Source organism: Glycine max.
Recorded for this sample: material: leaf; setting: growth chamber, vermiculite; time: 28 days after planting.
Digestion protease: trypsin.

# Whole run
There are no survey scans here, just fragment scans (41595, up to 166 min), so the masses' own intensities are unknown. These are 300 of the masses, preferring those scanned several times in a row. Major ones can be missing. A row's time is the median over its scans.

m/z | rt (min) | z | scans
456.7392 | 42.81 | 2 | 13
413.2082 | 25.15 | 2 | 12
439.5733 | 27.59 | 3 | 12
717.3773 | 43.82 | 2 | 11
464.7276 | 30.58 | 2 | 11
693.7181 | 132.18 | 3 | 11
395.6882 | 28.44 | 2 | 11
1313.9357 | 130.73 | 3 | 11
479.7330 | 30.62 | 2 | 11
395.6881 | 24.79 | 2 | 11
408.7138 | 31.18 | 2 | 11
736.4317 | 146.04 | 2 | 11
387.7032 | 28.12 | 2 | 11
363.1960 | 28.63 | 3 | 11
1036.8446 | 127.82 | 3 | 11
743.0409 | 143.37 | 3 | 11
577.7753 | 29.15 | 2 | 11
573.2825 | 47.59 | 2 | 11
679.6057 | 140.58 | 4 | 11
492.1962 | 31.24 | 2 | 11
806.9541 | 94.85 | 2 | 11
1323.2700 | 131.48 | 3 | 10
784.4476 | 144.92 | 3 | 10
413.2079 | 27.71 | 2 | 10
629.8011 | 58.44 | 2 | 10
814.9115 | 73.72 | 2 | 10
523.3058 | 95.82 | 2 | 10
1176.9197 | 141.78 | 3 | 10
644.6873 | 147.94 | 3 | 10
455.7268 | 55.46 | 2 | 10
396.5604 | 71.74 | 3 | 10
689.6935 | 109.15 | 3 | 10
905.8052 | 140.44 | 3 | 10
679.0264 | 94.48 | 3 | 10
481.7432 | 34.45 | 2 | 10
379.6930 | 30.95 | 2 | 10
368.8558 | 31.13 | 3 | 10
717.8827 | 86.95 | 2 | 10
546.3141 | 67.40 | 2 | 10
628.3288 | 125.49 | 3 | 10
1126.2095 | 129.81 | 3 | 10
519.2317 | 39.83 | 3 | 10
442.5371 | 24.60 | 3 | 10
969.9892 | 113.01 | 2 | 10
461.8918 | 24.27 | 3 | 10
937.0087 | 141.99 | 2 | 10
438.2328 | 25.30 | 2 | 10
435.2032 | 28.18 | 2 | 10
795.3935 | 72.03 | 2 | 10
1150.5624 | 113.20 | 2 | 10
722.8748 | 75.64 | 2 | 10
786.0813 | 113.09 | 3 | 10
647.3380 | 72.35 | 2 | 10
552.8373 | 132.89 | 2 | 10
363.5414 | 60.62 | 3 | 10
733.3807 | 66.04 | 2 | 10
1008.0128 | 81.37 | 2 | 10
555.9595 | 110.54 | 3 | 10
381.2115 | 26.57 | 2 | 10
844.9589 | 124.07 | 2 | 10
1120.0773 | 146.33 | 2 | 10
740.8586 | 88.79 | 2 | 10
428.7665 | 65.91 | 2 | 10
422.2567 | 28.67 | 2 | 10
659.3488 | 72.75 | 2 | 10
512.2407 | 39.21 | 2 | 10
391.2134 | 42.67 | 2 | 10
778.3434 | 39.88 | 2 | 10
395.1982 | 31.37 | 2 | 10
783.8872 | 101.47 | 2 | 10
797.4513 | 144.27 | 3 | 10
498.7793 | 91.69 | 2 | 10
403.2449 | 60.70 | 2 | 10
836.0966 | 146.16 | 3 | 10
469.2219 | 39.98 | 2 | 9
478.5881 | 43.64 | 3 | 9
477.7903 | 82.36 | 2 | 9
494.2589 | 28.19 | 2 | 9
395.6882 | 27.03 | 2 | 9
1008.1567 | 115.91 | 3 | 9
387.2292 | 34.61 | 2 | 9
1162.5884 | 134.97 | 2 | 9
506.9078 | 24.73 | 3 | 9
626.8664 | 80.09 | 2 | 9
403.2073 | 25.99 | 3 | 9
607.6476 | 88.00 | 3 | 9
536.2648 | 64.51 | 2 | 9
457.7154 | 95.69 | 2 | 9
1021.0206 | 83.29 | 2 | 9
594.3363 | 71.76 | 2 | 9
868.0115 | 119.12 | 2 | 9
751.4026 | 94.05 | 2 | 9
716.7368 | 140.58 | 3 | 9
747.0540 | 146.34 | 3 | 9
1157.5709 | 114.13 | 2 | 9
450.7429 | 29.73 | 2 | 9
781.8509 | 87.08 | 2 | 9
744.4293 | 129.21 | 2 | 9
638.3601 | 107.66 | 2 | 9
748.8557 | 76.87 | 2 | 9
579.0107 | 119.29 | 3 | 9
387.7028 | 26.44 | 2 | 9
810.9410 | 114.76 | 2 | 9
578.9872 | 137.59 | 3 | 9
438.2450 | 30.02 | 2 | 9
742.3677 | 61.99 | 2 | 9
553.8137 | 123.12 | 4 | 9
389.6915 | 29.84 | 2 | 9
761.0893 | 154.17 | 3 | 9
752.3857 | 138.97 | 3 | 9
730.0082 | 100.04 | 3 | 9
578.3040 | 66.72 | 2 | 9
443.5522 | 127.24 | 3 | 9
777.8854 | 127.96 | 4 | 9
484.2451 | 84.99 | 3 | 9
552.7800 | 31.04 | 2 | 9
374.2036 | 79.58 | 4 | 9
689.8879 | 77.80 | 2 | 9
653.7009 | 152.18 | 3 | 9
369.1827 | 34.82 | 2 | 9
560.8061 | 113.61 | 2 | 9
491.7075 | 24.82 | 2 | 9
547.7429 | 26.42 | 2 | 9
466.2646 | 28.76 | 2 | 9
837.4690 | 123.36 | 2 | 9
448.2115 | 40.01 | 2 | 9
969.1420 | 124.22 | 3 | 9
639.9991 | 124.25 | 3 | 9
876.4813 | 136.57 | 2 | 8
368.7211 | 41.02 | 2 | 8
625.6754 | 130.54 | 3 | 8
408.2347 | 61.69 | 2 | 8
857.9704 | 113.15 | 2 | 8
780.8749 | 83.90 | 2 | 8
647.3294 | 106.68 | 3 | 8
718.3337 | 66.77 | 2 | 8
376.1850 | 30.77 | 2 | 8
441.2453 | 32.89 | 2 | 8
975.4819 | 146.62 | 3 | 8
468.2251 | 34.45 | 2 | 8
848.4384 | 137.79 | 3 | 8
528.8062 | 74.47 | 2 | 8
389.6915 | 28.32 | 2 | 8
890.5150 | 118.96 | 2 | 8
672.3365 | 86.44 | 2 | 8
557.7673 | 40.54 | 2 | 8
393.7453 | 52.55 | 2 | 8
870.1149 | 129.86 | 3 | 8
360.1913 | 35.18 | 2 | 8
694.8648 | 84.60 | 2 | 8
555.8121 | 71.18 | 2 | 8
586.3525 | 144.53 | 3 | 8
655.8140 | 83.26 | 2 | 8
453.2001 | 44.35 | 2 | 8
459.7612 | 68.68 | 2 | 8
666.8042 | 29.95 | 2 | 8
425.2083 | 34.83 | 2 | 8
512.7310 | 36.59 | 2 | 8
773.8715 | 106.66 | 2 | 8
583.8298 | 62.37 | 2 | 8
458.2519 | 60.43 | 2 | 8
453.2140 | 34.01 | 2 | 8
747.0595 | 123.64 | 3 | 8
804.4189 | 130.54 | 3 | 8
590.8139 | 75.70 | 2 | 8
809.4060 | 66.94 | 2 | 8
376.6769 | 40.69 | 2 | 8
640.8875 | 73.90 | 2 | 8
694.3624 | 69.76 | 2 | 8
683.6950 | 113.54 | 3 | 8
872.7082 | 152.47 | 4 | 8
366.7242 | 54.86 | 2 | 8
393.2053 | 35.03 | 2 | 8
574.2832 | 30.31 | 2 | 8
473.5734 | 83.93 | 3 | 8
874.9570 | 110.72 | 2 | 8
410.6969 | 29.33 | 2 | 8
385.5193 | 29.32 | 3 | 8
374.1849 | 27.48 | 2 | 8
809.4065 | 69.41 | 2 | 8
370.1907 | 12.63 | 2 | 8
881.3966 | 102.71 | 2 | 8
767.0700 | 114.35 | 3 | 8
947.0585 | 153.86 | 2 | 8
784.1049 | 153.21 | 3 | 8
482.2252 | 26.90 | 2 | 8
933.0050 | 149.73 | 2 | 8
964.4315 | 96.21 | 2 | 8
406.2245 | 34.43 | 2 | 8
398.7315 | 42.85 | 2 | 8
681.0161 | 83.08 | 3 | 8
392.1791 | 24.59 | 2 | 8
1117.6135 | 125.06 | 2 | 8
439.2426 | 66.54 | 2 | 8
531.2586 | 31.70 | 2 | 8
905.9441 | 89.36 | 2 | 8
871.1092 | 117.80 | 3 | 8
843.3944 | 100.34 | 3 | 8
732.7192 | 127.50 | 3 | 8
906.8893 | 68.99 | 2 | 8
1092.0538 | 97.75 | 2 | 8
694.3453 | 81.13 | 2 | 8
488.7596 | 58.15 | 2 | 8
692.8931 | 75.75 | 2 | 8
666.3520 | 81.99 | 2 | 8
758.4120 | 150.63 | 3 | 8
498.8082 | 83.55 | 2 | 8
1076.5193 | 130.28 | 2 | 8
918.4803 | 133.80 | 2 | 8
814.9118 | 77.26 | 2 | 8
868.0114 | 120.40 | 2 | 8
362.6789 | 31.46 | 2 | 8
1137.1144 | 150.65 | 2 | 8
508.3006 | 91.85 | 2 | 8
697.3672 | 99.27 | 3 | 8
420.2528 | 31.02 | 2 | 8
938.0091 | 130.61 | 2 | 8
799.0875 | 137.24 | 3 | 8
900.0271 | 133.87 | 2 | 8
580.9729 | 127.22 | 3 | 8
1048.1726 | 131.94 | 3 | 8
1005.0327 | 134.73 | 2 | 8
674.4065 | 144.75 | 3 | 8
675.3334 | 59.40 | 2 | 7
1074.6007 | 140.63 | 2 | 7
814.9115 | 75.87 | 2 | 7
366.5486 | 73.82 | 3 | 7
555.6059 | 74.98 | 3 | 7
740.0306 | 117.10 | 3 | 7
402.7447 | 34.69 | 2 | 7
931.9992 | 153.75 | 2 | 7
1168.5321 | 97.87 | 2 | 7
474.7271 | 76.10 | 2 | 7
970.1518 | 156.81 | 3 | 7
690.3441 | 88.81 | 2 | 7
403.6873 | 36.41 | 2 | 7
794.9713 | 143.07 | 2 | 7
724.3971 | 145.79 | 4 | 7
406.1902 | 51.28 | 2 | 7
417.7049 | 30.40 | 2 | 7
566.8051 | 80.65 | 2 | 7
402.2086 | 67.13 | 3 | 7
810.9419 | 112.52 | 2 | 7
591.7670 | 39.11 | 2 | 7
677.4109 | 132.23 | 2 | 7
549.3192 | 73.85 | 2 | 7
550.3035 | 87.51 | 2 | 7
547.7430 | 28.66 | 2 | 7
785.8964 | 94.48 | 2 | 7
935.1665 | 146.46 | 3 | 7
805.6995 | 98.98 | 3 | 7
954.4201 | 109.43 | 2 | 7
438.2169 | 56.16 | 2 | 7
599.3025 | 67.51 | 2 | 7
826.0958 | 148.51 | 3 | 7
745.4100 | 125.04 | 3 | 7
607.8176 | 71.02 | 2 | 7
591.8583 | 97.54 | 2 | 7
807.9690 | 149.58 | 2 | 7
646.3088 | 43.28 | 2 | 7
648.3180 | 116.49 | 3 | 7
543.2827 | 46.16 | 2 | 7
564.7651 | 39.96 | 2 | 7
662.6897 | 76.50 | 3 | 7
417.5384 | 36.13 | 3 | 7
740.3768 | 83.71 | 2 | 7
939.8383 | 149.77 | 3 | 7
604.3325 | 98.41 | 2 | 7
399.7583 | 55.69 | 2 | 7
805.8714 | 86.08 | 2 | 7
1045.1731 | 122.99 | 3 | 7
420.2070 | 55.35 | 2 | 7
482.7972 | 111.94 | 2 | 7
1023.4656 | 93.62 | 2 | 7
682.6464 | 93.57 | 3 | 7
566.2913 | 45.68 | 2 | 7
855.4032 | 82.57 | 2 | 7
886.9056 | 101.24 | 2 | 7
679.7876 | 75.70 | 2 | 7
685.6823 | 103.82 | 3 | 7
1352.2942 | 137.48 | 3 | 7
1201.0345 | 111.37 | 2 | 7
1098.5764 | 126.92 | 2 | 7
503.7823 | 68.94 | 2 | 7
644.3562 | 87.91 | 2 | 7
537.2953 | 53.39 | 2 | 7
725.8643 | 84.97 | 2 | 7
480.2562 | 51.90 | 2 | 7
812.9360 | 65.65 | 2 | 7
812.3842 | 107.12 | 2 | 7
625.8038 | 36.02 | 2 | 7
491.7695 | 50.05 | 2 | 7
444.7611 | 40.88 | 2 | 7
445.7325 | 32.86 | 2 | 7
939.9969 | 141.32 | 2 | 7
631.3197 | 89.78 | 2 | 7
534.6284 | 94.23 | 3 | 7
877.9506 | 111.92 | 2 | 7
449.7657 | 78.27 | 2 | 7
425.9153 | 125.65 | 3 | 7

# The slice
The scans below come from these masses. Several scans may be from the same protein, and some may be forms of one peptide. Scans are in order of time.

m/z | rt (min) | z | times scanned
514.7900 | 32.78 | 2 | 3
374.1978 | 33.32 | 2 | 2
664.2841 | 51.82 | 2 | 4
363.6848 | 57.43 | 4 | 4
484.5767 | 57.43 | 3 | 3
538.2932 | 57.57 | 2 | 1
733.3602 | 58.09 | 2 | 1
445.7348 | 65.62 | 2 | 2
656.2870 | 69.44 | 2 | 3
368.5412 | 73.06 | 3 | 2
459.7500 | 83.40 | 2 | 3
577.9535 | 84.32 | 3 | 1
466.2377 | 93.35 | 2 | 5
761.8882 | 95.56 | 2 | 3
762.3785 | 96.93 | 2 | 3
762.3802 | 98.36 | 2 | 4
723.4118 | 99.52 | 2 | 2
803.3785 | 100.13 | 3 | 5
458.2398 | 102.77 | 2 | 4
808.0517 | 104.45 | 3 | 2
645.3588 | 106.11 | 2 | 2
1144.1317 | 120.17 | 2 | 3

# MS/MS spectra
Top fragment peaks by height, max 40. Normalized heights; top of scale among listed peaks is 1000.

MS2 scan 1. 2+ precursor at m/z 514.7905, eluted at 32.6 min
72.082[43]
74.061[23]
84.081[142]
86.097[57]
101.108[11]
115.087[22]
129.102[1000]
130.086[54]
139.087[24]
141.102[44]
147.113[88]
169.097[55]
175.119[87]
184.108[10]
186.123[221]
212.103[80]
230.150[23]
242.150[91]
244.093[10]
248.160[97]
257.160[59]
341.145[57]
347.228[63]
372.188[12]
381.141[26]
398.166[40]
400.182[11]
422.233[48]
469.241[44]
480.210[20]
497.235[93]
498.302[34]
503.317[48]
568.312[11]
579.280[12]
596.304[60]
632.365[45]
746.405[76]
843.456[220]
Fragment matches:
147.113: y1 +K
248.160: y2 +T
347.228: y3 +V
503.317: y5 +GV
632.365: y6 +E
746.405: y7 +N
843.456: y8 +P
422.233: y8(2+)
186.123: b2 +GK
129.102: y1-H2O
130.086: y1-NH3
230.150: y2-H2O
169.097: b2-NH3
341.145: internal PNE
398.166: internal PNEG
400.182: internal NEGV
469.241: internal KPNE
497.235: internal PNEGV
596.304: internal PNEGVV
72.082: Imm-V
74.061: Imm-T
84.081: Imm-K-NH3
101.108: Imm-K
Assignment: GKPNEGVVTK, probability 99%

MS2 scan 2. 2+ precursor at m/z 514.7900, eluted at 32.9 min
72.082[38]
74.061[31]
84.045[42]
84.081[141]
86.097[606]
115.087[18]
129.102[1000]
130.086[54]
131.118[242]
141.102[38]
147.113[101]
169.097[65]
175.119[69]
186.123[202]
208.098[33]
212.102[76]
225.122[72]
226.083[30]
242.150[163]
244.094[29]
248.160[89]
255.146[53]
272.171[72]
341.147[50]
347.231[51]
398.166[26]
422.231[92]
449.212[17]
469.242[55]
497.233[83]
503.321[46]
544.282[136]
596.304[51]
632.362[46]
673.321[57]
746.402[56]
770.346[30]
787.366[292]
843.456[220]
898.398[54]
The same precursor as scan 1 and at about the same time. Shared peaks include that scan's y1, y2, y3, y5, y6, y7, y8 and y8(2+).
Fragment matches:
147.113: y1 +K
248.160: y2 +T
347.231: y3 +V
503.321: y5 +GV
632.362: y6 +E
746.402: y7 +N
843.456: y8 +P
422.231: y8(2+)
186.123: b2 +GK
129.102: y1-H2O
130.086: y1-NH3
169.097: b2-NH3
341.147: internal PNE
398.166: internal PNEG
469.242: internal KPNE
497.233: internal PNEGV
596.304: internal PNEGVV
72.082: Imm-V
74.061: Imm-T
84.045: Imm-E-H2O
84.081: Imm-K-NH3
Assignment: GKPNEGVVTK, probability 99%

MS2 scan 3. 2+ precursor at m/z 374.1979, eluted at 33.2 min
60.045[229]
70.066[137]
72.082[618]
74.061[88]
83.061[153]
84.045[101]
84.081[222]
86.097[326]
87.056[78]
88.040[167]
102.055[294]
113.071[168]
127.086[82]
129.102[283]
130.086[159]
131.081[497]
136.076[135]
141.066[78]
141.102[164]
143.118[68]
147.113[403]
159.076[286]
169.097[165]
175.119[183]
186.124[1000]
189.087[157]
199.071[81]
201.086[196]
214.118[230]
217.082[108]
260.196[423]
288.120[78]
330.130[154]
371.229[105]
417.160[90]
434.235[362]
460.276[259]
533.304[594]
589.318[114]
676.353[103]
Fragment matches:
147.113: y1 +K
260.196: y2 +L
460.276: y4 +AE
589.318: y5 +E
676.353: y6 +S
159.076: b2 +AS
288.120: b3 +E
129.102: y1-H2O
130.086: y1-NH3
371.229: y3-H2O
141.066: b2-H2O
131.081: a2
330.130: internal EAE
417.160: internal SEAE
60.045: Imm-S
84.045: Imm-E-H2O
84.081: Imm-K-NH3
86.097: Imm-L/I
102.055: Imm-E
Assignment: ASEAELK, probability 95%; or ASEAEIK, probability 5%
Mass alone cannot separate the I and L versions.

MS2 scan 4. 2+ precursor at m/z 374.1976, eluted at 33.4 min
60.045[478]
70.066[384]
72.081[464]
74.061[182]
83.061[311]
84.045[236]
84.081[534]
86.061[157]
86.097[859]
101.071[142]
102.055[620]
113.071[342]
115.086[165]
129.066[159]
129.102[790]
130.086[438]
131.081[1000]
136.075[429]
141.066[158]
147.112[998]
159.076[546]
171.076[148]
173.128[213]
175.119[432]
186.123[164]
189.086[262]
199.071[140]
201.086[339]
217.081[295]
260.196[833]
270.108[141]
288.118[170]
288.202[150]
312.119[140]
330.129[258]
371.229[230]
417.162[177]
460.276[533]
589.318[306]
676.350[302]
Same precursor as scan 3 and at about the same time. Recurring here: scan 3's b2, b3, y1, y2, y4, y5 and y6.
Fragment matches:
147.112: y1 +K
260.196: y2 +L
460.276: y4 +AE
589.318: y5 +E
676.350: y6 +S
159.076: b2 +AS
288.118: b3 +E
129.102: y1-H2O
130.086: y1-NH3
371.229: y3-H2O
141.066: b2-H2O
270.108: b3-H2O
131.081: a2
189.086: internal SE-CO
199.071: internal SE-H2O
201.086: internal EA
217.081: internal SE
312.119: internal EAE-H2O
330.129: internal EAE
417.162: internal SEAE
60.045: Imm-S
84.045: Imm-E-H2O
84.081: Imm-K-NH3
86.097: Imm-L/I
102.055: Imm-E
Assignment: ASEAELK, probability 95%; or ASEAEIK, probability 5%
Mass alone cannot separate the I and L versions.

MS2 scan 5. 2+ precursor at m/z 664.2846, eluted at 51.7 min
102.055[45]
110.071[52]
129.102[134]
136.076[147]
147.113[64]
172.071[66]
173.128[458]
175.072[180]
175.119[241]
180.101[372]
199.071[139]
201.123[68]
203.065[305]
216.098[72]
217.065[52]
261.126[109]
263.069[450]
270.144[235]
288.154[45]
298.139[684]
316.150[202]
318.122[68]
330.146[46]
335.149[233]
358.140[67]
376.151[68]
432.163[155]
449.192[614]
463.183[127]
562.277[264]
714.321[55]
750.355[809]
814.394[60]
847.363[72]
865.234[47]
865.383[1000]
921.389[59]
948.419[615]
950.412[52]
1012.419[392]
Fragment matches:
175.119: y1 +R
335.149: y2 +C[Carbamidomethyl]
449.192: y3 +N
562.277: y4 +L
750.355: y6 +ST
865.383: y7 +D
1012.419: y8 +M[Oxidation]
203.065: b2 +DS
316.150: b3 +I
463.183: b4 +M[Oxidation]
318.122: y2-NH3
432.163: y3-NH3
948.419: y8-CH4SO
298.139: b3-H2O
175.072: a2
288.154: a3
173.128: internal SI-CO
201.123: internal SI
261.126: internal IM[Oxidation]
263.069: internal M[Oxidation]D
376.151: internal IM[Oxidation]D
Assignment: DSIM[Oxidation]DSTLNC[Carbamidomethyl]R, probability 50%; or DSIM[Oxidation]DSTINC[Carbamidomethyl]R, probability 50%
Mass alone cannot separate the I and L versions.

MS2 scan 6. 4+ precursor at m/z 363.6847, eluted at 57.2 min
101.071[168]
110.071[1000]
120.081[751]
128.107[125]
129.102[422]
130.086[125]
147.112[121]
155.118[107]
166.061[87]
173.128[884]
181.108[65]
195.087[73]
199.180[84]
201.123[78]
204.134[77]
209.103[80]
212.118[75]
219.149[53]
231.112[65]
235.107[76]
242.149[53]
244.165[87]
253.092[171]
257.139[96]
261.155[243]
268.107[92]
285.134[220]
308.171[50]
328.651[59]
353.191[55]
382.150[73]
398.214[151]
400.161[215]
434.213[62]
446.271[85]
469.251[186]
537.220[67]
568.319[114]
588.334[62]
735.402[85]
Fragment matches:
147.112: y1 +K
204.134: y2 +G
261.155: y3 +G
398.214: y4 +H
469.251: y5 +A
568.319: y6 +V
353.191: y7(2+) +H
201.123: b2 +TV
129.102: y1-H2O
130.086: y1-NH3
173.128: a2
181.108: internal AH-CO
195.087: internal HG
209.103: internal AH
253.092: internal HD
257.139: internal FH-CO
285.134: internal FH
308.171: internal HVA
400.161: internal FHD
537.220: internal HDFH
110.071: Imm-H
120.081: Imm-F
Assignment: TVFHDFHVAHGGK, probability 99%

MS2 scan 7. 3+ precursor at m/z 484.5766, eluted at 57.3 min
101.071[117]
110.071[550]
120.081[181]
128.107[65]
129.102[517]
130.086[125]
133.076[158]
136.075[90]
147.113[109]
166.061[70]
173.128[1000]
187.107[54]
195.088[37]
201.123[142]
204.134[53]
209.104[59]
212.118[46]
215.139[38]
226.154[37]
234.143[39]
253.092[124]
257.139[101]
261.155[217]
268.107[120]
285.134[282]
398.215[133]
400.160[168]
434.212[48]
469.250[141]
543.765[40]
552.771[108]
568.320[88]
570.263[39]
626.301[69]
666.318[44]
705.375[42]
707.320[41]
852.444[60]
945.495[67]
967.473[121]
The same neutral mass as scan 6, at another charge and at about the same time. Recurring here: that scan's b2, y1, y2, y3, y4, y5 and y6.
Fragment matches:
147.113: y1 +K
204.134: y2 +G
261.155: y3 +G
398.215: y4 +H
469.250: y5 +A
568.320: y6 +V
705.375: y7 +H
852.444: y8 +F
967.473: y9 +D
552.771: y10(2+) +H
626.301: y11(2+) +F
201.123: b2 +TV
129.102: y1-H2O
130.086: y1-NH3
187.107: y2-NH3
543.765: y10-H2O(2+)
173.128: a2
195.088: internal HG
209.104: internal AH
253.092: internal HD
257.139: internal FH-CO
285.134: internal FH
400.160: internal FHD
110.071: Imm-H
120.081: Imm-F
Assignment: TVFHDFHVAHGGK, probability 99%

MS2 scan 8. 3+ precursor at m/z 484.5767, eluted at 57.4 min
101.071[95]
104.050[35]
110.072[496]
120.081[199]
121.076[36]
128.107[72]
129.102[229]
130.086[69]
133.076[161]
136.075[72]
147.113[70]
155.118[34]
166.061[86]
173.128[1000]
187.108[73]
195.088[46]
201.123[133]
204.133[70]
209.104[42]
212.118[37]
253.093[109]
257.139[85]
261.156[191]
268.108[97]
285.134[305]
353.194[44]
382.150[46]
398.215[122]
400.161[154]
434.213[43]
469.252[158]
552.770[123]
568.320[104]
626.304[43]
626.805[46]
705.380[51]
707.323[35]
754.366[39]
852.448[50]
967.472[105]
The same precursor as scan 7 and at about the same time. Recurring here: scan 7's y4, y5, y6, y7, y8, y9, y10(2+) and y11(2+).
Fragment matches:
147.113: y1 +K
204.133: y2 +G
261.156: y3 +G
398.215: y4 +H
469.252: y5 +A
568.320: y6 +V
705.380: y7 +H
353.194: y7(2+)
852.448: y8 +F
967.472: y9 +D
552.770: y10(2+) +H
626.304: y11(2+) +F
201.123: b2 +TV
129.102: y1-H2O
130.086: y1-NH3
187.108: y2-NH3
173.128: a2
195.088: internal HG
209.104: internal AH
253.093: internal HD
257.139: internal FH-CO
285.134: internal FH
400.161: internal FHD
110.072: Imm-H
120.081: Imm-F
626.805: y11(2+) isotope
Assignment: TVFHDFHVAHGGK, probability 99%

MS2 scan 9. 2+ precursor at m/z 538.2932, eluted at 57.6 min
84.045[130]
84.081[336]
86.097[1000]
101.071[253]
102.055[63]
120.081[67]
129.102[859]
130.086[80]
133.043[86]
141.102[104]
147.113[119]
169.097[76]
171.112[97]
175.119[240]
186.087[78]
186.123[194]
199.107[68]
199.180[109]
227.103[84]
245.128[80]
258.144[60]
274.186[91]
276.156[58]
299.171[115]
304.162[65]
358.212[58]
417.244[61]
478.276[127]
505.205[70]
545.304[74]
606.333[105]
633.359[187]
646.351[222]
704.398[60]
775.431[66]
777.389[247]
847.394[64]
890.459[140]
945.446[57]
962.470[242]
Fragment matches:
147.113: y1 +K
276.156: y2 +E
633.359: y5 +PFL
704.398: y6 +A
775.431: y7 +A
890.459: y8 +D
186.123: b2 +GK
129.102: y1-H2O
130.086: y1-NH3
258.144: y2-H2O
169.097: b2-NH3
358.212: internal PFL
84.045: Imm-E-H2O
84.081: Imm-K-NH3
86.097: Imm-L/I
102.055: Imm-E
120.081: Imm-F
Assignment: GKDAAPFLEK, probability 99%

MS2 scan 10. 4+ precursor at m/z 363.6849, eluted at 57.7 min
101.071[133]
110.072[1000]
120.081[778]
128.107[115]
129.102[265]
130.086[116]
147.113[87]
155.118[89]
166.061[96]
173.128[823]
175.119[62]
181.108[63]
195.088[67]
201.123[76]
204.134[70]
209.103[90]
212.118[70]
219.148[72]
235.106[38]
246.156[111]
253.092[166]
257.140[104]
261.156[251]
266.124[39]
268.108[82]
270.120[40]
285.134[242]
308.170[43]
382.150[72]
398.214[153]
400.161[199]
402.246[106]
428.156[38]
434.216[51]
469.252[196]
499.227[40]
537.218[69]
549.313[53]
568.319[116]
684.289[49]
Same precursor as scan 6 and at about the same time. The peaks in common include scan 6's b2, y1, y2, y3, y4, y5 and y6.
Fragment matches:
147.113: y1 +K
204.134: y2 +G
261.156: y3 +G
398.214: y4 +H
469.252: y5 +A
568.319: y6 +V
201.123: b2 +TV
129.102: y1-H2O
130.086: y1-NH3
173.128: a2
181.108: internal AH-CO
195.088: internal HG
209.103: internal AH
253.092: internal HD
257.140: internal FH-CO
266.124: internal AHG
285.134: internal FH
308.170: internal HVA
400.161: internal FHD
499.227: internal VFHD
537.218: internal HDFH
110.072: Imm-H
120.081: Imm-F
Assignment: TVFHDFHVAHGGK, probability 99%

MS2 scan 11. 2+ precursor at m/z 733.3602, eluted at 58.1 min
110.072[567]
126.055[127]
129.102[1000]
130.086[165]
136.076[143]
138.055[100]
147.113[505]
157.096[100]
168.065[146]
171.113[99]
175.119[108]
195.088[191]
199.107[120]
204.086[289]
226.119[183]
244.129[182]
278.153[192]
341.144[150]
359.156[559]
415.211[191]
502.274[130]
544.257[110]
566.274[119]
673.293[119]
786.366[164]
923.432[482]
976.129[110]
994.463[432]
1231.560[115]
Fragment matches:
147.113: y1 +K
278.153: y2 +M
415.211: y3 +H
544.257: y4 +E
673.293: y5 +E
786.366: y6 +I
923.432: y7 +H
994.463: y8 +A
244.129: b2 +DK
359.156: b3 +D
129.102: y1-H2O
130.086: y1-NH3
226.119: b2-H2O
341.144: b3-H2O
110.072: Imm-H
Assignment: DKDLAHIEEHMK, probability 99%

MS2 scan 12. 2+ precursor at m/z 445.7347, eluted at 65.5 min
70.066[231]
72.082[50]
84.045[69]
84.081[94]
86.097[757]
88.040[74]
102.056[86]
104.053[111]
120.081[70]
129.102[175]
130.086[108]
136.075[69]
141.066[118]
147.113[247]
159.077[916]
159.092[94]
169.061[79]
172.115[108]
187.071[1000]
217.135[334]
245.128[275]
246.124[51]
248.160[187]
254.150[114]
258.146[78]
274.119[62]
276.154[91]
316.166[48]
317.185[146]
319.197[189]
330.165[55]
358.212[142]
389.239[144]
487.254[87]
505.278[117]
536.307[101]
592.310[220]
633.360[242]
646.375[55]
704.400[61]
Compared with scan 9, the neutral mass is about 185.12 Da lighter. The peaks in common include scan 9's y1, y2, y5 and y6.
Fragment matches:
147.113: y1 +K
276.154: y2 +E
389.239: y3 +L
536.307: y4 +F
633.360: y5 +P
317.185: y5(2+)
704.400: y6 +A
187.071: b2 +DA
129.102: y1-H2O
130.086: y1-NH3
258.146: y2-H2O
169.061: b2-H2O
88.040: a1
159.077: a2
217.135: internal PF-CO
245.128: internal PF
316.166: internal APF
358.212: internal PFL
487.254: internal PFLE
70.066: Imm-P
84.045: Imm-E-H2O
84.081: Imm-K-NH3
86.097: Imm-L/I
102.056: Imm-E
120.081: Imm-F
Assignment: DAAPFLEK, probability 99%

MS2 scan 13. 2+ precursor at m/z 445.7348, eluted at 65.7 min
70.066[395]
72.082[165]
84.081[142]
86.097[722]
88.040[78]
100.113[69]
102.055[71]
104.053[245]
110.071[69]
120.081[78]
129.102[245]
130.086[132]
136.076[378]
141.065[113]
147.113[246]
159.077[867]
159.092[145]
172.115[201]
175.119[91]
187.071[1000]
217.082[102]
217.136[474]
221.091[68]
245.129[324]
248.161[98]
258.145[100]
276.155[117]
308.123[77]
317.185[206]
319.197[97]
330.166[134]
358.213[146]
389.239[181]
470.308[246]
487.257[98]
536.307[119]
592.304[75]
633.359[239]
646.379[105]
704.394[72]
Same precursor as scan 12 and at about the same time. Shared peaks include scan 12's b2, y1, y2, y3, y4, y5, y5(2+) and y6.
Fragment matches:
147.113: y1 +K
276.155: y2 +E
389.239: y3 +L
536.307: y4 +F
633.359: y5 +P
317.185: y5(2+)
704.394: y6 +A
187.071: b2 +DA
129.102: y1-H2O
130.086: y1-NH3
258.145: y2-H2O
88.040: a1
159.077: a2
245.129: internal PF
358.213: internal PFL
487.257: internal PFLE
70.066: Imm-P
84.081: Imm-K-NH3
86.097: Imm-L/I
102.055: Imm-E
120.081: Imm-F
Assignment: DAAPFLEK, probability 99%

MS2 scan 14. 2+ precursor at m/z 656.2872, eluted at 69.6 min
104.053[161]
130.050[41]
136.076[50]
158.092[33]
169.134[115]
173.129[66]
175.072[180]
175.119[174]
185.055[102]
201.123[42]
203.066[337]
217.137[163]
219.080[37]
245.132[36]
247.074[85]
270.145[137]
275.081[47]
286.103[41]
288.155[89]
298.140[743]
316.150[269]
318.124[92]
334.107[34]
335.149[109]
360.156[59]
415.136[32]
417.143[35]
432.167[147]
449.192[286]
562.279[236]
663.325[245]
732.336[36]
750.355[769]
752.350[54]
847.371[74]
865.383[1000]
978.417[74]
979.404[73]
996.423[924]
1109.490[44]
Fragment matches:
175.119: y1 +R
335.149: y2 +C[Carbamidomethyl]
449.192: y3 +N
562.279: y4 +L
663.325: y5 +T
750.355: y6 +S
865.383: y7 +D
996.423: y8 +M
203.066: b2 +DS
316.150: b3 +I
158.092: y1-NH3
318.124: y2-NH3
432.167: y3-NH3
847.371: y7-H2O
978.417: y8-H2O
979.404: y8-NH3
185.055: b2-H2O
298.140: b3-H2O
175.072: a2
288.155: a3
173.129: internal SI-CO
201.123: internal SI
217.137: internal IM-CO
219.080: internal MD-CO
245.132: internal IM
247.074: internal MD
275.081: internal NC[Carbamidomethyl]
334.107: internal MDS
360.156: internal IMD
104.053: Imm-M
Assignment: DSIMDSTLNC[Carbamidomethyl]R, probability 50%; or DSIMDSTINC[Carbamidomethyl]R, probability 50%
Mass alone cannot separate the I and L versions.

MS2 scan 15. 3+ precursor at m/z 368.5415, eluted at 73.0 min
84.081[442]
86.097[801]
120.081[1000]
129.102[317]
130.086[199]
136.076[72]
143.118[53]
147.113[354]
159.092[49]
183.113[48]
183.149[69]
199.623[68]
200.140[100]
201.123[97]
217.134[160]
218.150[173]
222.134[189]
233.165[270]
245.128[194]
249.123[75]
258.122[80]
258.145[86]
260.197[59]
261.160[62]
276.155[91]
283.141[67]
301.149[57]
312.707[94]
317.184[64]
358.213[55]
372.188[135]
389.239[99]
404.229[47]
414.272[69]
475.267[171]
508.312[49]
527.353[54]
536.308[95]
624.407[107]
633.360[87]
Fragment matches:
147.113: y1 +K
276.155: y2 +E
389.239: y3 +L
536.308: y4 +F
633.360: y5 +P
317.184: y5(2+)
301.149: b3 +GKD
372.188: b4 +A
129.102: y1-H2O
130.086: y1-NH3
258.145: y2-H2O
283.141: b3-H2O
217.134: internal PF-CO
233.165: internal FL-CO
245.128: internal PF
261.160: internal FL
358.213: internal PFL
84.081: Imm-K-NH3
86.097: Imm-L/I
120.081: Imm-F
Assignment: GKDAVPFLEK, probability 99%

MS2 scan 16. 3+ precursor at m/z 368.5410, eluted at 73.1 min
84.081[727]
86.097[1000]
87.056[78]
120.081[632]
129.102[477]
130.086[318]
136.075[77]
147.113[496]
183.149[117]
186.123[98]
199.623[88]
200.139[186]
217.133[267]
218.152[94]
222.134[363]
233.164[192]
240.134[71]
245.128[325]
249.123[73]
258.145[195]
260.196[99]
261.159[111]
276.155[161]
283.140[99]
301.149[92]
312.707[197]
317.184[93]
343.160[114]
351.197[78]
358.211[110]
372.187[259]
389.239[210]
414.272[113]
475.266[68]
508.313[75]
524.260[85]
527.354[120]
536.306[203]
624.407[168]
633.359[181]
Same precursor as scan 15 and at about the same time. The peaks in common include that scan's b3, b4, y1, y2, y3, y4, y5 and y5(2+).
Fragment matches:
147.113: y1 +K
276.155: y2 +E
389.239: y3 +L
536.306: y4 +F
633.359: y5 +P
317.184: y5(2+)
186.123: b2 +GK
301.149: b3 +D
372.187: b4 +A
129.102: y1-H2O
130.086: y1-NH3
258.145: y2-H2O
283.140: b3-H2O
217.133: internal PF-CO
233.164: internal FL-CO
245.128: internal PF
261.159: internal FL
358.211: internal PFL
84.081: Imm-K-NH3
86.097: Imm-L/I
120.081: Imm-F
Assignment: GKDAVPFLEK, probability 99%

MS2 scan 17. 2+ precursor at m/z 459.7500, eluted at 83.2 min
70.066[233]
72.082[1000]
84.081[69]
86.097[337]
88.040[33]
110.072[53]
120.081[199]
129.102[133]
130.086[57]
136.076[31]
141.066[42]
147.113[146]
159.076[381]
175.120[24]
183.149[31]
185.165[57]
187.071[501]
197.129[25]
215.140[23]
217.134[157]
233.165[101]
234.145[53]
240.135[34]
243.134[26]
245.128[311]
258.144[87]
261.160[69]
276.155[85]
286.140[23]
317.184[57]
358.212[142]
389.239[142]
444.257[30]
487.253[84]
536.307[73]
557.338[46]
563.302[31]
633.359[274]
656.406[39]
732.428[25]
Relative to scan 16, this peptide measures about 185.12 Da lighter. Recurring here: that scan's y1, y2, y3, y4, y5 and y5(2+). Moved by the same mass: scan 16's b4 to 187.071 (b2 here).
Fragment matches:
147.113: y1 +K
276.155: y2 +E
389.239: y3 +L
536.307: y4 +F
633.359: y5 +P
317.184: y5(2+)
732.428: y6 +V
187.071: b2 +DA
286.140: b3 +V
129.102: y1-H2O
130.086: y1-NH3
88.040: a1
159.076: a2
258.144: a3
197.129: internal VP
215.140: internal LE-CO
217.134: internal PF-CO
233.165: internal FL-CO
243.134: internal LE
245.128: internal PF
261.160: internal FL
358.212: internal PFL
487.253: internal PFLE
70.066: Imm-P
72.082: Imm-V
84.081: Imm-K-NH3
86.097: Imm-L/I
120.081: Imm-F
Assignment: DAVPFLEK, probability 99%

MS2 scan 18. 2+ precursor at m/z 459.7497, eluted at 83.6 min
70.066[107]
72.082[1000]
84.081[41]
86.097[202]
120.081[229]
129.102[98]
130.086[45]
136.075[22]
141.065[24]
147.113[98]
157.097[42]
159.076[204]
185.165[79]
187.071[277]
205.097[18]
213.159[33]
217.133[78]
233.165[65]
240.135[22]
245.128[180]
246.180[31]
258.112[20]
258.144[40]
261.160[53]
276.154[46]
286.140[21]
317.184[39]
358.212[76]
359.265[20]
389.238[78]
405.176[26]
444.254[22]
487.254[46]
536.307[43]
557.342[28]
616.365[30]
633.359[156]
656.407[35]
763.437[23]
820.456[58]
The same precursor as scan 17 and at about the same time. Shared peaks include scan 17's b2, b3, y1, y2, y3, y4, y5 and y5(2+).
Fragment matches:
147.113: y1 +K
276.154: y2 +E
389.238: y3 +L
536.307: y4 +F
633.359: y5 +P
317.184: y5(2+)
187.071: b2 +DA
286.140: b3 +V
129.102: y1-H2O
130.086: y1-NH3
159.076: a2
258.144: a3
217.133: internal PF-CO
233.165: internal FL-CO
245.128: internal PF
261.160: internal FL
358.212: internal PFL
487.254: internal PFLE
70.066: Imm-P
72.082: Imm-V
84.081: Imm-K-NH3
86.097: Imm-L/I
120.081: Imm-F
Assignment: DAVPFLEK, probability 99%
Probably co-isolated: VGFEQLVK, charge 2, m/z 460.27; its peaks: b2 157.097, y2 246.180, y3 359.265, y5 616.365, y6 763.437, y7 820.456

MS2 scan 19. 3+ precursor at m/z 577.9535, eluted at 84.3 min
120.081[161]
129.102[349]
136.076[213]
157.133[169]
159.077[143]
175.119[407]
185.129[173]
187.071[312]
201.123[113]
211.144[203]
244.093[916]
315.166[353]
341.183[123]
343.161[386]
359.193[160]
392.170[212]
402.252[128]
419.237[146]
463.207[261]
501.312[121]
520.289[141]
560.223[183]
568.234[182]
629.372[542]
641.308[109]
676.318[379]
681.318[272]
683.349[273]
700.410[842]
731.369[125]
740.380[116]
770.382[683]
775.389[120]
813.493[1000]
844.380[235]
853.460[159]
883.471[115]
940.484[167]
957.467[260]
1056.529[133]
Fragment matches:
175.119: y1 +R
392.170: y3 +GC[Carbamidomethyl]
463.207: y4 +A
676.318: y6 +VN
775.389: y7 +V
201.123: b2 +VT
568.234: b5 +DDH
681.318: b6 +I
844.380: b7 +Y
957.467: b8 +L
1056.529: b9 +V
560.223: y5-NH3
136.076: Imm-Y
Assignment: VTDDHIYLVVNAGC[Carbamidomethyl]R, probability 99%

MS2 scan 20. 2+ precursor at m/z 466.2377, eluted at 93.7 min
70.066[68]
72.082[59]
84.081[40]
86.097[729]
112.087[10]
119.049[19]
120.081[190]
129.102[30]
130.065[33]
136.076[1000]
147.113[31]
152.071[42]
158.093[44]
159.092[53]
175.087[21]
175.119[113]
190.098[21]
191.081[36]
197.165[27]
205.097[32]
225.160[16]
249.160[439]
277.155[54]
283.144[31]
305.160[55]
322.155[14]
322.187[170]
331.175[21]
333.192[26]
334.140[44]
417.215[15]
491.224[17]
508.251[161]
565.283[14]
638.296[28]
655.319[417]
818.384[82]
Fragment matches:
175.119: y1 +R
322.187: y2 +F
508.251: y4 +GE
655.319: y5 +F
818.384: y6 +Y
277.155: b2 +LY
158.093: y1-NH3
305.160: y2-NH3
491.224: y4-NH3
638.296: y5-NH3
249.160: a2
205.097: internal FG
334.140: internal FGE
86.097: Imm-L/I
112.087: Imm-R-NH3
120.081: Imm-F
136.076: Imm-Y
Assignment: LYFGEFR, probability 99%

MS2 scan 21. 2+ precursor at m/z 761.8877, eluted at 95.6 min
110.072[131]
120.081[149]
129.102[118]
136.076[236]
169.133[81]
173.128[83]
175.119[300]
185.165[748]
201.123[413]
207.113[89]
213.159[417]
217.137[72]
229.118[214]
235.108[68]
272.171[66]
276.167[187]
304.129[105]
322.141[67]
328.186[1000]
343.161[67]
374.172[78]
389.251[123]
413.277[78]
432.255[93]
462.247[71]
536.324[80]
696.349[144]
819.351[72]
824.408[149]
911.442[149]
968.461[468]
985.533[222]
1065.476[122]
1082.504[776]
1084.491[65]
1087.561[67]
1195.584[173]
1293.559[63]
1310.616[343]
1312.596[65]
Fragment matches:
175.119: y1 +R
276.167: y2 +T
389.251: y3 +L
536.324: y4 +F
696.349: y5 +C[Carbamidomethyl]
824.408: y6 +Q
911.442: y7 +S
968.461: y8 +G
1082.504: y9 +N
1195.584: y10 +I
1310.616: y11 +D
213.159: b2 +VL
328.186: b3 +D
1065.476: y9-NH3
185.165: a2
201.123: internal LD-CO
229.118: internal LD
343.161: internal DIN
120.081: Imm-F
Assignment: VLDINGSQC[Carbamidomethyl]FLTR, probability 99%

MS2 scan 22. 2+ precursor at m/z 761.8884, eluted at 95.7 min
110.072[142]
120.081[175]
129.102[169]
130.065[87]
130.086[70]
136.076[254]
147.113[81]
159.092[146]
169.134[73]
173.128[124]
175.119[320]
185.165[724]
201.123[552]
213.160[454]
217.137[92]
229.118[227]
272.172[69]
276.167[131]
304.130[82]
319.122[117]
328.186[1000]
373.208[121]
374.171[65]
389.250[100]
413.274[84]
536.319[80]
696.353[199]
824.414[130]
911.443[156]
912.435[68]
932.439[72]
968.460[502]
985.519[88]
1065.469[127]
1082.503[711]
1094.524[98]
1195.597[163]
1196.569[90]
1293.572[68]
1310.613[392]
Same precursor as scan 21 and at about the same time. Recurring here: that scan's y4, y5, y6, y7, y8, y9, y10 and y11.
Fragment matches:
175.119: y1 +R
276.167: y2 +T
389.250: y3 +L
536.319: y4 +F
696.353: y5 +C[Carbamidomethyl]
824.414: y6 +Q
911.443: y7 +S
968.460: y8 +G
1082.503: y9 +N
1195.597: y10 +I
1310.613: y11 +D
213.160: b2 +VL
328.186: b3 +D
1065.469: y9-NH3
185.165: a2
201.123: internal LD-CO
229.118: internal LD
120.081: Imm-F
Assignment: VLDINGSQC[Carbamidomethyl]FLTR, probability 99%

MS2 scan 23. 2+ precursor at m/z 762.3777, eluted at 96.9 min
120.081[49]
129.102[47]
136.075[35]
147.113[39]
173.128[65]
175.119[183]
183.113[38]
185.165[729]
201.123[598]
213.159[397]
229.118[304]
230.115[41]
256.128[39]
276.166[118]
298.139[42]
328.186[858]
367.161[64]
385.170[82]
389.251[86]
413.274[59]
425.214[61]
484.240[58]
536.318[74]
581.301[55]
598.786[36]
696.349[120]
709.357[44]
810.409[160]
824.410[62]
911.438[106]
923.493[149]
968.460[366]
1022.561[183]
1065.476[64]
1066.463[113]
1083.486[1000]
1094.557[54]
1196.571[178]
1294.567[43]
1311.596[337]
Fragment matches:
175.119: y1 +R
276.166: y2 +T
389.251: y3 +L
536.318: y4 +F
696.349: y5 +C[Carbamidomethyl]
1083.486: y9
1196.571: y10 +I
598.786: y10(2+)
1311.596: y11 +D
213.159: b2 +VL
328.186: b3 +D
1065.476: y9-H2O
1066.463: y9-NH3
1294.567: y11-NH3
185.165: a2
120.081: Imm-F
Assignment: VLDINGSEC[Carbamidomethyl]FLTR, probability 99%
Probably co-isolated: DLSSVVLTQGVYSR, charge 2, m/z 762.41; its peaks: b2 229.118, y3 425.214, y5 581.301, y6 709.357, y7 810.409, y8 923.493, y9 1022.561

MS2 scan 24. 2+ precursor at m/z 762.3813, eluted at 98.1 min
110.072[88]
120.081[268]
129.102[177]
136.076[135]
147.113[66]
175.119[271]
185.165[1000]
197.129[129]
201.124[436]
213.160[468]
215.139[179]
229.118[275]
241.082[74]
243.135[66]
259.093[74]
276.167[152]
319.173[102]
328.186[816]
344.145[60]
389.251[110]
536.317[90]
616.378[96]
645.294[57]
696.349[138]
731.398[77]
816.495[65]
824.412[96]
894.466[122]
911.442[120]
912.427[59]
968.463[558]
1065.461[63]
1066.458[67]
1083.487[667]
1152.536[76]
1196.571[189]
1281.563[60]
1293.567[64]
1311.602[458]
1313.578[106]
Same precursor as scan 23. Shared peaks include that scan's y1, y2, y3, y4, y5, y9, y10 and y11.
Fragment matches:
175.119: y1 +R
276.167: y2 +T
389.251: y3 +L
536.317: y4 +F
696.349: y5 +C[Carbamidomethyl]
912.427: y7 +SE
1083.487: y9 +NG
1196.571: y10 +I
1311.602: y11 +D
213.160: b2 +VL
328.186: b3 +D
1066.458: y9-NH3
185.165: a2
197.129: internal LT-H2O
201.124: internal LD-CO
215.139: internal LT
229.118: internal LD
120.081: Imm-F
Assignment: VLDINGSEC[Carbamidomethyl]FLTR, probability 99%

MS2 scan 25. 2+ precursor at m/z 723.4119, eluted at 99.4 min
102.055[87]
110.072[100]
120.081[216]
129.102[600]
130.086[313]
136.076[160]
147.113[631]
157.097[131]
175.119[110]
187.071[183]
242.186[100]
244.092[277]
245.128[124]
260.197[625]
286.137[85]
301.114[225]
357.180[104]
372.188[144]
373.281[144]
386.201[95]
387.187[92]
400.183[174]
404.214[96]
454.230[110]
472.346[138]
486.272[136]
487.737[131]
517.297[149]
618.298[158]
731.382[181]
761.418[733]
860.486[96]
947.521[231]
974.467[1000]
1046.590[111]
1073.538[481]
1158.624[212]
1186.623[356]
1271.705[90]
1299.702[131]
Fragment matches:
147.113: y1 +K
260.197: y2 +L
373.281: y3 +I
472.346: y4 +V
618.298: b6
731.382: b7 +L
974.467: b10 +GAD
487.737: b10(2+)
1073.538: b11 +V
1186.623: b12 +I
1299.702: b13 +L
129.102: y1-H2O
130.086: y1-NH3
242.186: y2-H2O
1271.705: y13-H2O
1158.624: a12
187.071: internal EG
244.092: internal EGG
286.137: internal ADV
102.055: Imm-E
120.081: Imm-F
Assignment: RAEGGFLGADVILK, probability 90%
Probably co-isolated: VGGGEVSVPFLQEK, charge 2, m/z 723.39; its peaks: b2 157.097, b5 400.183, y3 404.214, y4 517.297, y6 761.418, y7 860.486, y8 947.521, y9 1046.590

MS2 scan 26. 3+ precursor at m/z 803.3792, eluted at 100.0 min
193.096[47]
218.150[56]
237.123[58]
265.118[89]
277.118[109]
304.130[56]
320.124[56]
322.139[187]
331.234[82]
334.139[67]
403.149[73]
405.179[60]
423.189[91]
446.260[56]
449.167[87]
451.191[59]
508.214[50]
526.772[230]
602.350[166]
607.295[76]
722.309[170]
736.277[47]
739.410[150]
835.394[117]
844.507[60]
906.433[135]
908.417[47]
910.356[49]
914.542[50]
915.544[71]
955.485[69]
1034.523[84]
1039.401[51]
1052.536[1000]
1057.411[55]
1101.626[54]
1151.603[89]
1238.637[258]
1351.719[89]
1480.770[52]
Fragment matches:
218.150: y2 +AK
331.234: y3 +L
446.260: y4 +D
602.350: y6 +GV
739.410: y7 +H
955.485: y9 +SE
1052.536: y10 +P
526.772: y10(2+)
1151.603: y11 +V
1238.637: y12 +S
1351.719: y13 +I
1480.770: y14 +E
322.139: b3 +TGY
423.189: b4 +T
1057.411: b10
1034.523: y10-H2O
304.130: b3-H2O
405.179: b4-H2O
910.356: b9-H2O
1039.401: b10-H2O
237.123: internal YT-CO
265.118: internal YT
277.118: internal FE
320.124: internal DGF
334.139: internal GFE
449.167: internal EDGF
451.191: internal PSEH
508.214: internal PSEHG
Assignment: TGYTGEDGFEISVPSEHGVDLAK, probability 99%

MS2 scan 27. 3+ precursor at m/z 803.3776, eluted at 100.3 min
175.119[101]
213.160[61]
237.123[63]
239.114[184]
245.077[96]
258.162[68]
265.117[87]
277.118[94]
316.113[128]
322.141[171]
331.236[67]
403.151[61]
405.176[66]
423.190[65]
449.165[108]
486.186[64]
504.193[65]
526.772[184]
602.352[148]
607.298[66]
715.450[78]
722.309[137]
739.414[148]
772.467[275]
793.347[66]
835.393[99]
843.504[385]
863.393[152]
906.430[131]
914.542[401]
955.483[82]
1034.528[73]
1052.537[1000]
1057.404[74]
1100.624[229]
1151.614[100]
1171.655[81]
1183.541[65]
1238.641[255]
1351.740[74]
Same precursor as scan 26 and at about the same time. The peaks in common include that scan's y6, y7, y9, y10, y10(2+), y11, y12 and y13.
Fragment matches:
331.236: y3 +LAK
602.352: y6 +GVD
739.414: y7 +H
955.483: y9 +SE
1052.537: y10 +P
526.772: y10(2+)
1151.614: y11 +V
1238.641: y12 +S
1351.740: y13 +I
322.141: b3 +TGY
423.190: b4 +T
1057.404: b10
1034.528: y10-H2O
405.176: b4-H2O
237.123: internal YT-CO
245.077: internal ED
265.117: internal YT
277.118: internal FE
449.165: internal EDGF
Assignment: TGYTGEDGFEISVPSEHGVDLAK, probability 90%

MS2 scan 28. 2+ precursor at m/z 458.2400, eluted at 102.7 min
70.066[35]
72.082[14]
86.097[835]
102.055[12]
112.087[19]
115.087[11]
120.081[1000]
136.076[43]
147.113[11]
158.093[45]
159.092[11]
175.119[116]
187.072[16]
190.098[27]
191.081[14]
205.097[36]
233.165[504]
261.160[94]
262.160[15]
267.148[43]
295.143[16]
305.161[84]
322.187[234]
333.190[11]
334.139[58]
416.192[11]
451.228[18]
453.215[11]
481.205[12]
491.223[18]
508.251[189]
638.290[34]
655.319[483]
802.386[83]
Fragment matches:
175.119: y1 +R
322.187: y2 +F
451.228: y3 +E
508.251: y4 +G
655.319: y5 +F
802.386: y6 +F
261.160: b2 +LF
158.093: y1-NH3
305.161: y2-NH3
491.223: y4-NH3
638.290: y5-NH3
233.165: a2
187.072: internal GE
205.097: internal FG
267.148: internal FF-CO
295.143: internal FF
334.139: internal FGE
481.205: internal FFGE
86.097: Imm-L/I
102.055: Imm-E
112.087: Imm-R-NH3
120.081: Imm-F
Assignment: LFFGEFR, probability 99%

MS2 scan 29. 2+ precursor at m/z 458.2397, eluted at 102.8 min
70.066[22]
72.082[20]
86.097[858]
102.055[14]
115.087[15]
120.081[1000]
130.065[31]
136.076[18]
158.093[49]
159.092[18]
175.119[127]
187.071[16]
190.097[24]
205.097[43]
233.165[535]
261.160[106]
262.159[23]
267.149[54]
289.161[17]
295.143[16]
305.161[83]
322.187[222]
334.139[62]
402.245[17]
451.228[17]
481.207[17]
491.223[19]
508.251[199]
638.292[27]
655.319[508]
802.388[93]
The same precursor as scan 28 and at about the same time. Recurring here: that scan's b2, y1, y2, y3, y4, y5 and y6.
Fragment matches:
175.119: y1 +R
322.187: y2 +F
451.228: y3 +E
508.251: y4 +G
655.319: y5 +F
802.388: y6 +F
261.160: b2 +LF
158.093: y1-NH3
305.161: y2-NH3
491.223: y4-NH3
638.292: y5-NH3
233.165: a2
187.071: internal GE
205.097: internal FG
267.149: internal FF-CO
295.143: internal FF
334.139: internal FGE
481.207: internal FFGE
86.097: Imm-L/I
102.055: Imm-E
120.081: Imm-F
Assignment: LFFGEFR, probability 99%

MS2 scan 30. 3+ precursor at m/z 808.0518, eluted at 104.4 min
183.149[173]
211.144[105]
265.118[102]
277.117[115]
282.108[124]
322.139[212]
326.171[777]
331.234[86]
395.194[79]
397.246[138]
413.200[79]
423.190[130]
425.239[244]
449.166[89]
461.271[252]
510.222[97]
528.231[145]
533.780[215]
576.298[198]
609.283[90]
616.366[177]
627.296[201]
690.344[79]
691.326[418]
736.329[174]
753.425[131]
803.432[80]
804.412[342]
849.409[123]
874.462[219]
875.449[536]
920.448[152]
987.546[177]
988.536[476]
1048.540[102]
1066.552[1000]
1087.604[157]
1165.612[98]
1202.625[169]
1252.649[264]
Fragment matches:
331.234: y3 +LAK
616.366: y6 +GLD
753.425: y7 +H
1066.552: y10 +PSE
533.780: y10(2+)
1165.612: y11 +V
1252.649: y12 +S
322.139: b3 +TGY
423.190: b4 +T
1048.540: y10-H2O
395.194: a4
397.246: internal ISVP
449.166: internal EDGF
Assignment: TGYTGEDGFEISVPSEHGLDLAK, probability 90%
Probably co-isolated: DSPLDVIAINDTGGVK, charge 2, m/z 807.42; its peaks: b4 413.200, y5 461.271, b5 528.231, y6 576.298, b6 627.296, y7 690.344, y9 874.462, y10 987.546

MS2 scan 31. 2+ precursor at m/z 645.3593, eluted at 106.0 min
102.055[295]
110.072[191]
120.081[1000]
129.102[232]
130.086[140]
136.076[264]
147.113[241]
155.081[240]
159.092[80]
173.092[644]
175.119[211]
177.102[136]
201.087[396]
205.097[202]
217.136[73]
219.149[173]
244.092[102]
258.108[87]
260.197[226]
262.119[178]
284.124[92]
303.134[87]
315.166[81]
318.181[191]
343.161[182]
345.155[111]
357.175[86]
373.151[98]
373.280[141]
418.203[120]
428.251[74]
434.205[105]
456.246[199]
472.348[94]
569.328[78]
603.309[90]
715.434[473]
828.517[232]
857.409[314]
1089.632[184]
Against scan 25, this peptide measures about 156.11 Da lighter. Shared peaks include scan 25's y1, y2, y3 and y4.
Fragment matches:
147.113: y1 +K
260.197: y2 +L
373.280: y3 +I
472.348: y4 +V
715.434: y7 +GAD
828.517: y8 +L
1089.632: y11 +GGF
201.087: b2 +AE
258.108: b3 +G
129.102: y1-H2O
130.086: y1-NH3
173.092: a2
177.102: internal GF-CO
205.097: internal GF
244.092: internal EGG
262.119: internal GGF
318.181: internal GFL
343.161: internal GADV
357.175: internal LGAD
102.055: Imm-E
120.081: Imm-F
Assignment: AEGGFLGADVILK, probability 99%

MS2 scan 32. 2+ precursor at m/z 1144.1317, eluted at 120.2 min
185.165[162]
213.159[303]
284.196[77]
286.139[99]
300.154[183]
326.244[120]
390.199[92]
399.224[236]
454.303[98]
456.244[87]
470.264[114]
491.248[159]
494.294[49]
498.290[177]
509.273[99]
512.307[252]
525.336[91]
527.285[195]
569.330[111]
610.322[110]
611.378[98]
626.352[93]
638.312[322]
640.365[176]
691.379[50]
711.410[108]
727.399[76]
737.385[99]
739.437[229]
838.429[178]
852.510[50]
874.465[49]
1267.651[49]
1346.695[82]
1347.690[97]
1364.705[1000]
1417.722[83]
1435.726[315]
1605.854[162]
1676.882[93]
Fragment matches:
390.199: y3 +NEK
491.248: y4 +T
638.312: y5 +F
737.385: y6 +V
838.429: y7 +T
1267.651: y12
1364.705: y13 +P
1435.726: y14 +A
1605.854: y16 +GL
1676.882: y17 +A
213.159: b2 +LV
326.244: b3 +I
512.307: b5 +AD
611.378: b6 +V
739.437: b8 +AG
852.510: b9 +L
1346.695: y13-H2O
1347.690: y13-NH3
1417.722: y14-H2O
494.294: b5-H2O
185.165: a2
284.196: internal VIA
286.139: internal ADV
300.154: internal IAD
399.224: internal VIAD
527.285: internal PGTGTL
Assignment: LVIADVAGLAPGTGTLTVFTNEK, probability 99%

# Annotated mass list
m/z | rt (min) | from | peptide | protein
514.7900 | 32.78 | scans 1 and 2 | GKPNEGVVTK | a variant or close relative of Aminomethyltransferase (I1KNF5)
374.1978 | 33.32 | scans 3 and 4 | ASEAELK | Aminomethyltransferase (I1KNF5)
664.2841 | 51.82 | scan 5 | DSIM[Oxidation]DSTLNC[Carbamidomethyl]R (I or L uncertain) | Aminomethyltransferase (I1KNF5)
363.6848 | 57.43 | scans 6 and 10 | TVFHDFHVAHGGK | Aminomethyltransferase (I1KNF5)
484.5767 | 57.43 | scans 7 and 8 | TVFHDFHVAHGGK | Aminomethyltransferase (I1KNF5)
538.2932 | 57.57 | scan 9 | GKDAAPFLEK | a variant or close relative of Aminomethyltransferase (I1KNF5)
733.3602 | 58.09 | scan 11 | DKDLAHIEEHMK | Aminomethyltransferase (I1KNF5)
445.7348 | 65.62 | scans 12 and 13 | DAAPFLEK | a variant or close relative of Aminomethyltransferase (I1KNF5)
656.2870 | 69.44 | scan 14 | DSIMDSTLNC[Carbamidomethyl]R (I or L uncertain) | Aminomethyltransferase (I1KNF5)
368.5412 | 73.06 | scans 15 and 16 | GKDAVPFLEK | Aminomethyltransferase (I1KNF5)
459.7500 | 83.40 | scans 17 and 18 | DAVPFLEK | Aminomethyltransferase (I1KNF5)
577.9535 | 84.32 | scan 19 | VTDDHIYLVVNAGC[Carbamidomethyl]R | Aminomethyltransferase (I1KNF5)
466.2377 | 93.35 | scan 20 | LYFGEFR | a variant or close relative of Aminomethyltransferase (I1KNF5)
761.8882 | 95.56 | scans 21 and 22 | VLDINGSQC[Carbamidomethyl]FLTR | Aminomethyltransferase (I1KNF5)
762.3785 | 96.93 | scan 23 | VLDINGSEC[Carbamidomethyl]FLTR | Aminomethyltransferase (I1KNF5) (or a close relative)
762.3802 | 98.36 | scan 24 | VLDINGSEC[Carbamidomethyl]FLTR | Aminomethyltransferase (I1KNF5) (or a close relative)
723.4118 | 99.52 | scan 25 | RAEGGFLGADVILK | Aminomethyltransferase (I1KNF5)
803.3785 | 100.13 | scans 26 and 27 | TGYTGEDGFEISVPSEHGVDLAK | a variant or close relative of Aminomethyltransferase (I1KNF5)
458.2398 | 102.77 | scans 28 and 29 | LFFGEFR | Aminomethyltransferase (I1KNF5)
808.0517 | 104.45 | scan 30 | TGYTGEDGFEISVPSEHGLDLAK | Aminomethyltransferase (I1KNF5)
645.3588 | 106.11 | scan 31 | AEGGFLGADVILK | Aminomethyltransferase (I1KNF5)
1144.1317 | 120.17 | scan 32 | LVIADVAGLAPGTGTLTVFTNEK | Aminomethyltransferase (I1KNF5)

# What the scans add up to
- Scans 1, 2, 3, 4, 5, 6, 7, 8, 9, 10, 11, 12, 13, 14, 15, 16, 17, 18, 19, 20, 21, 22, 23, 24, 25, 26, 27, 28, 29, 30, 31 and 32: 19 peptides of Aminomethyltransferase (LOC100778188, I1KNF5) or of its close relatives.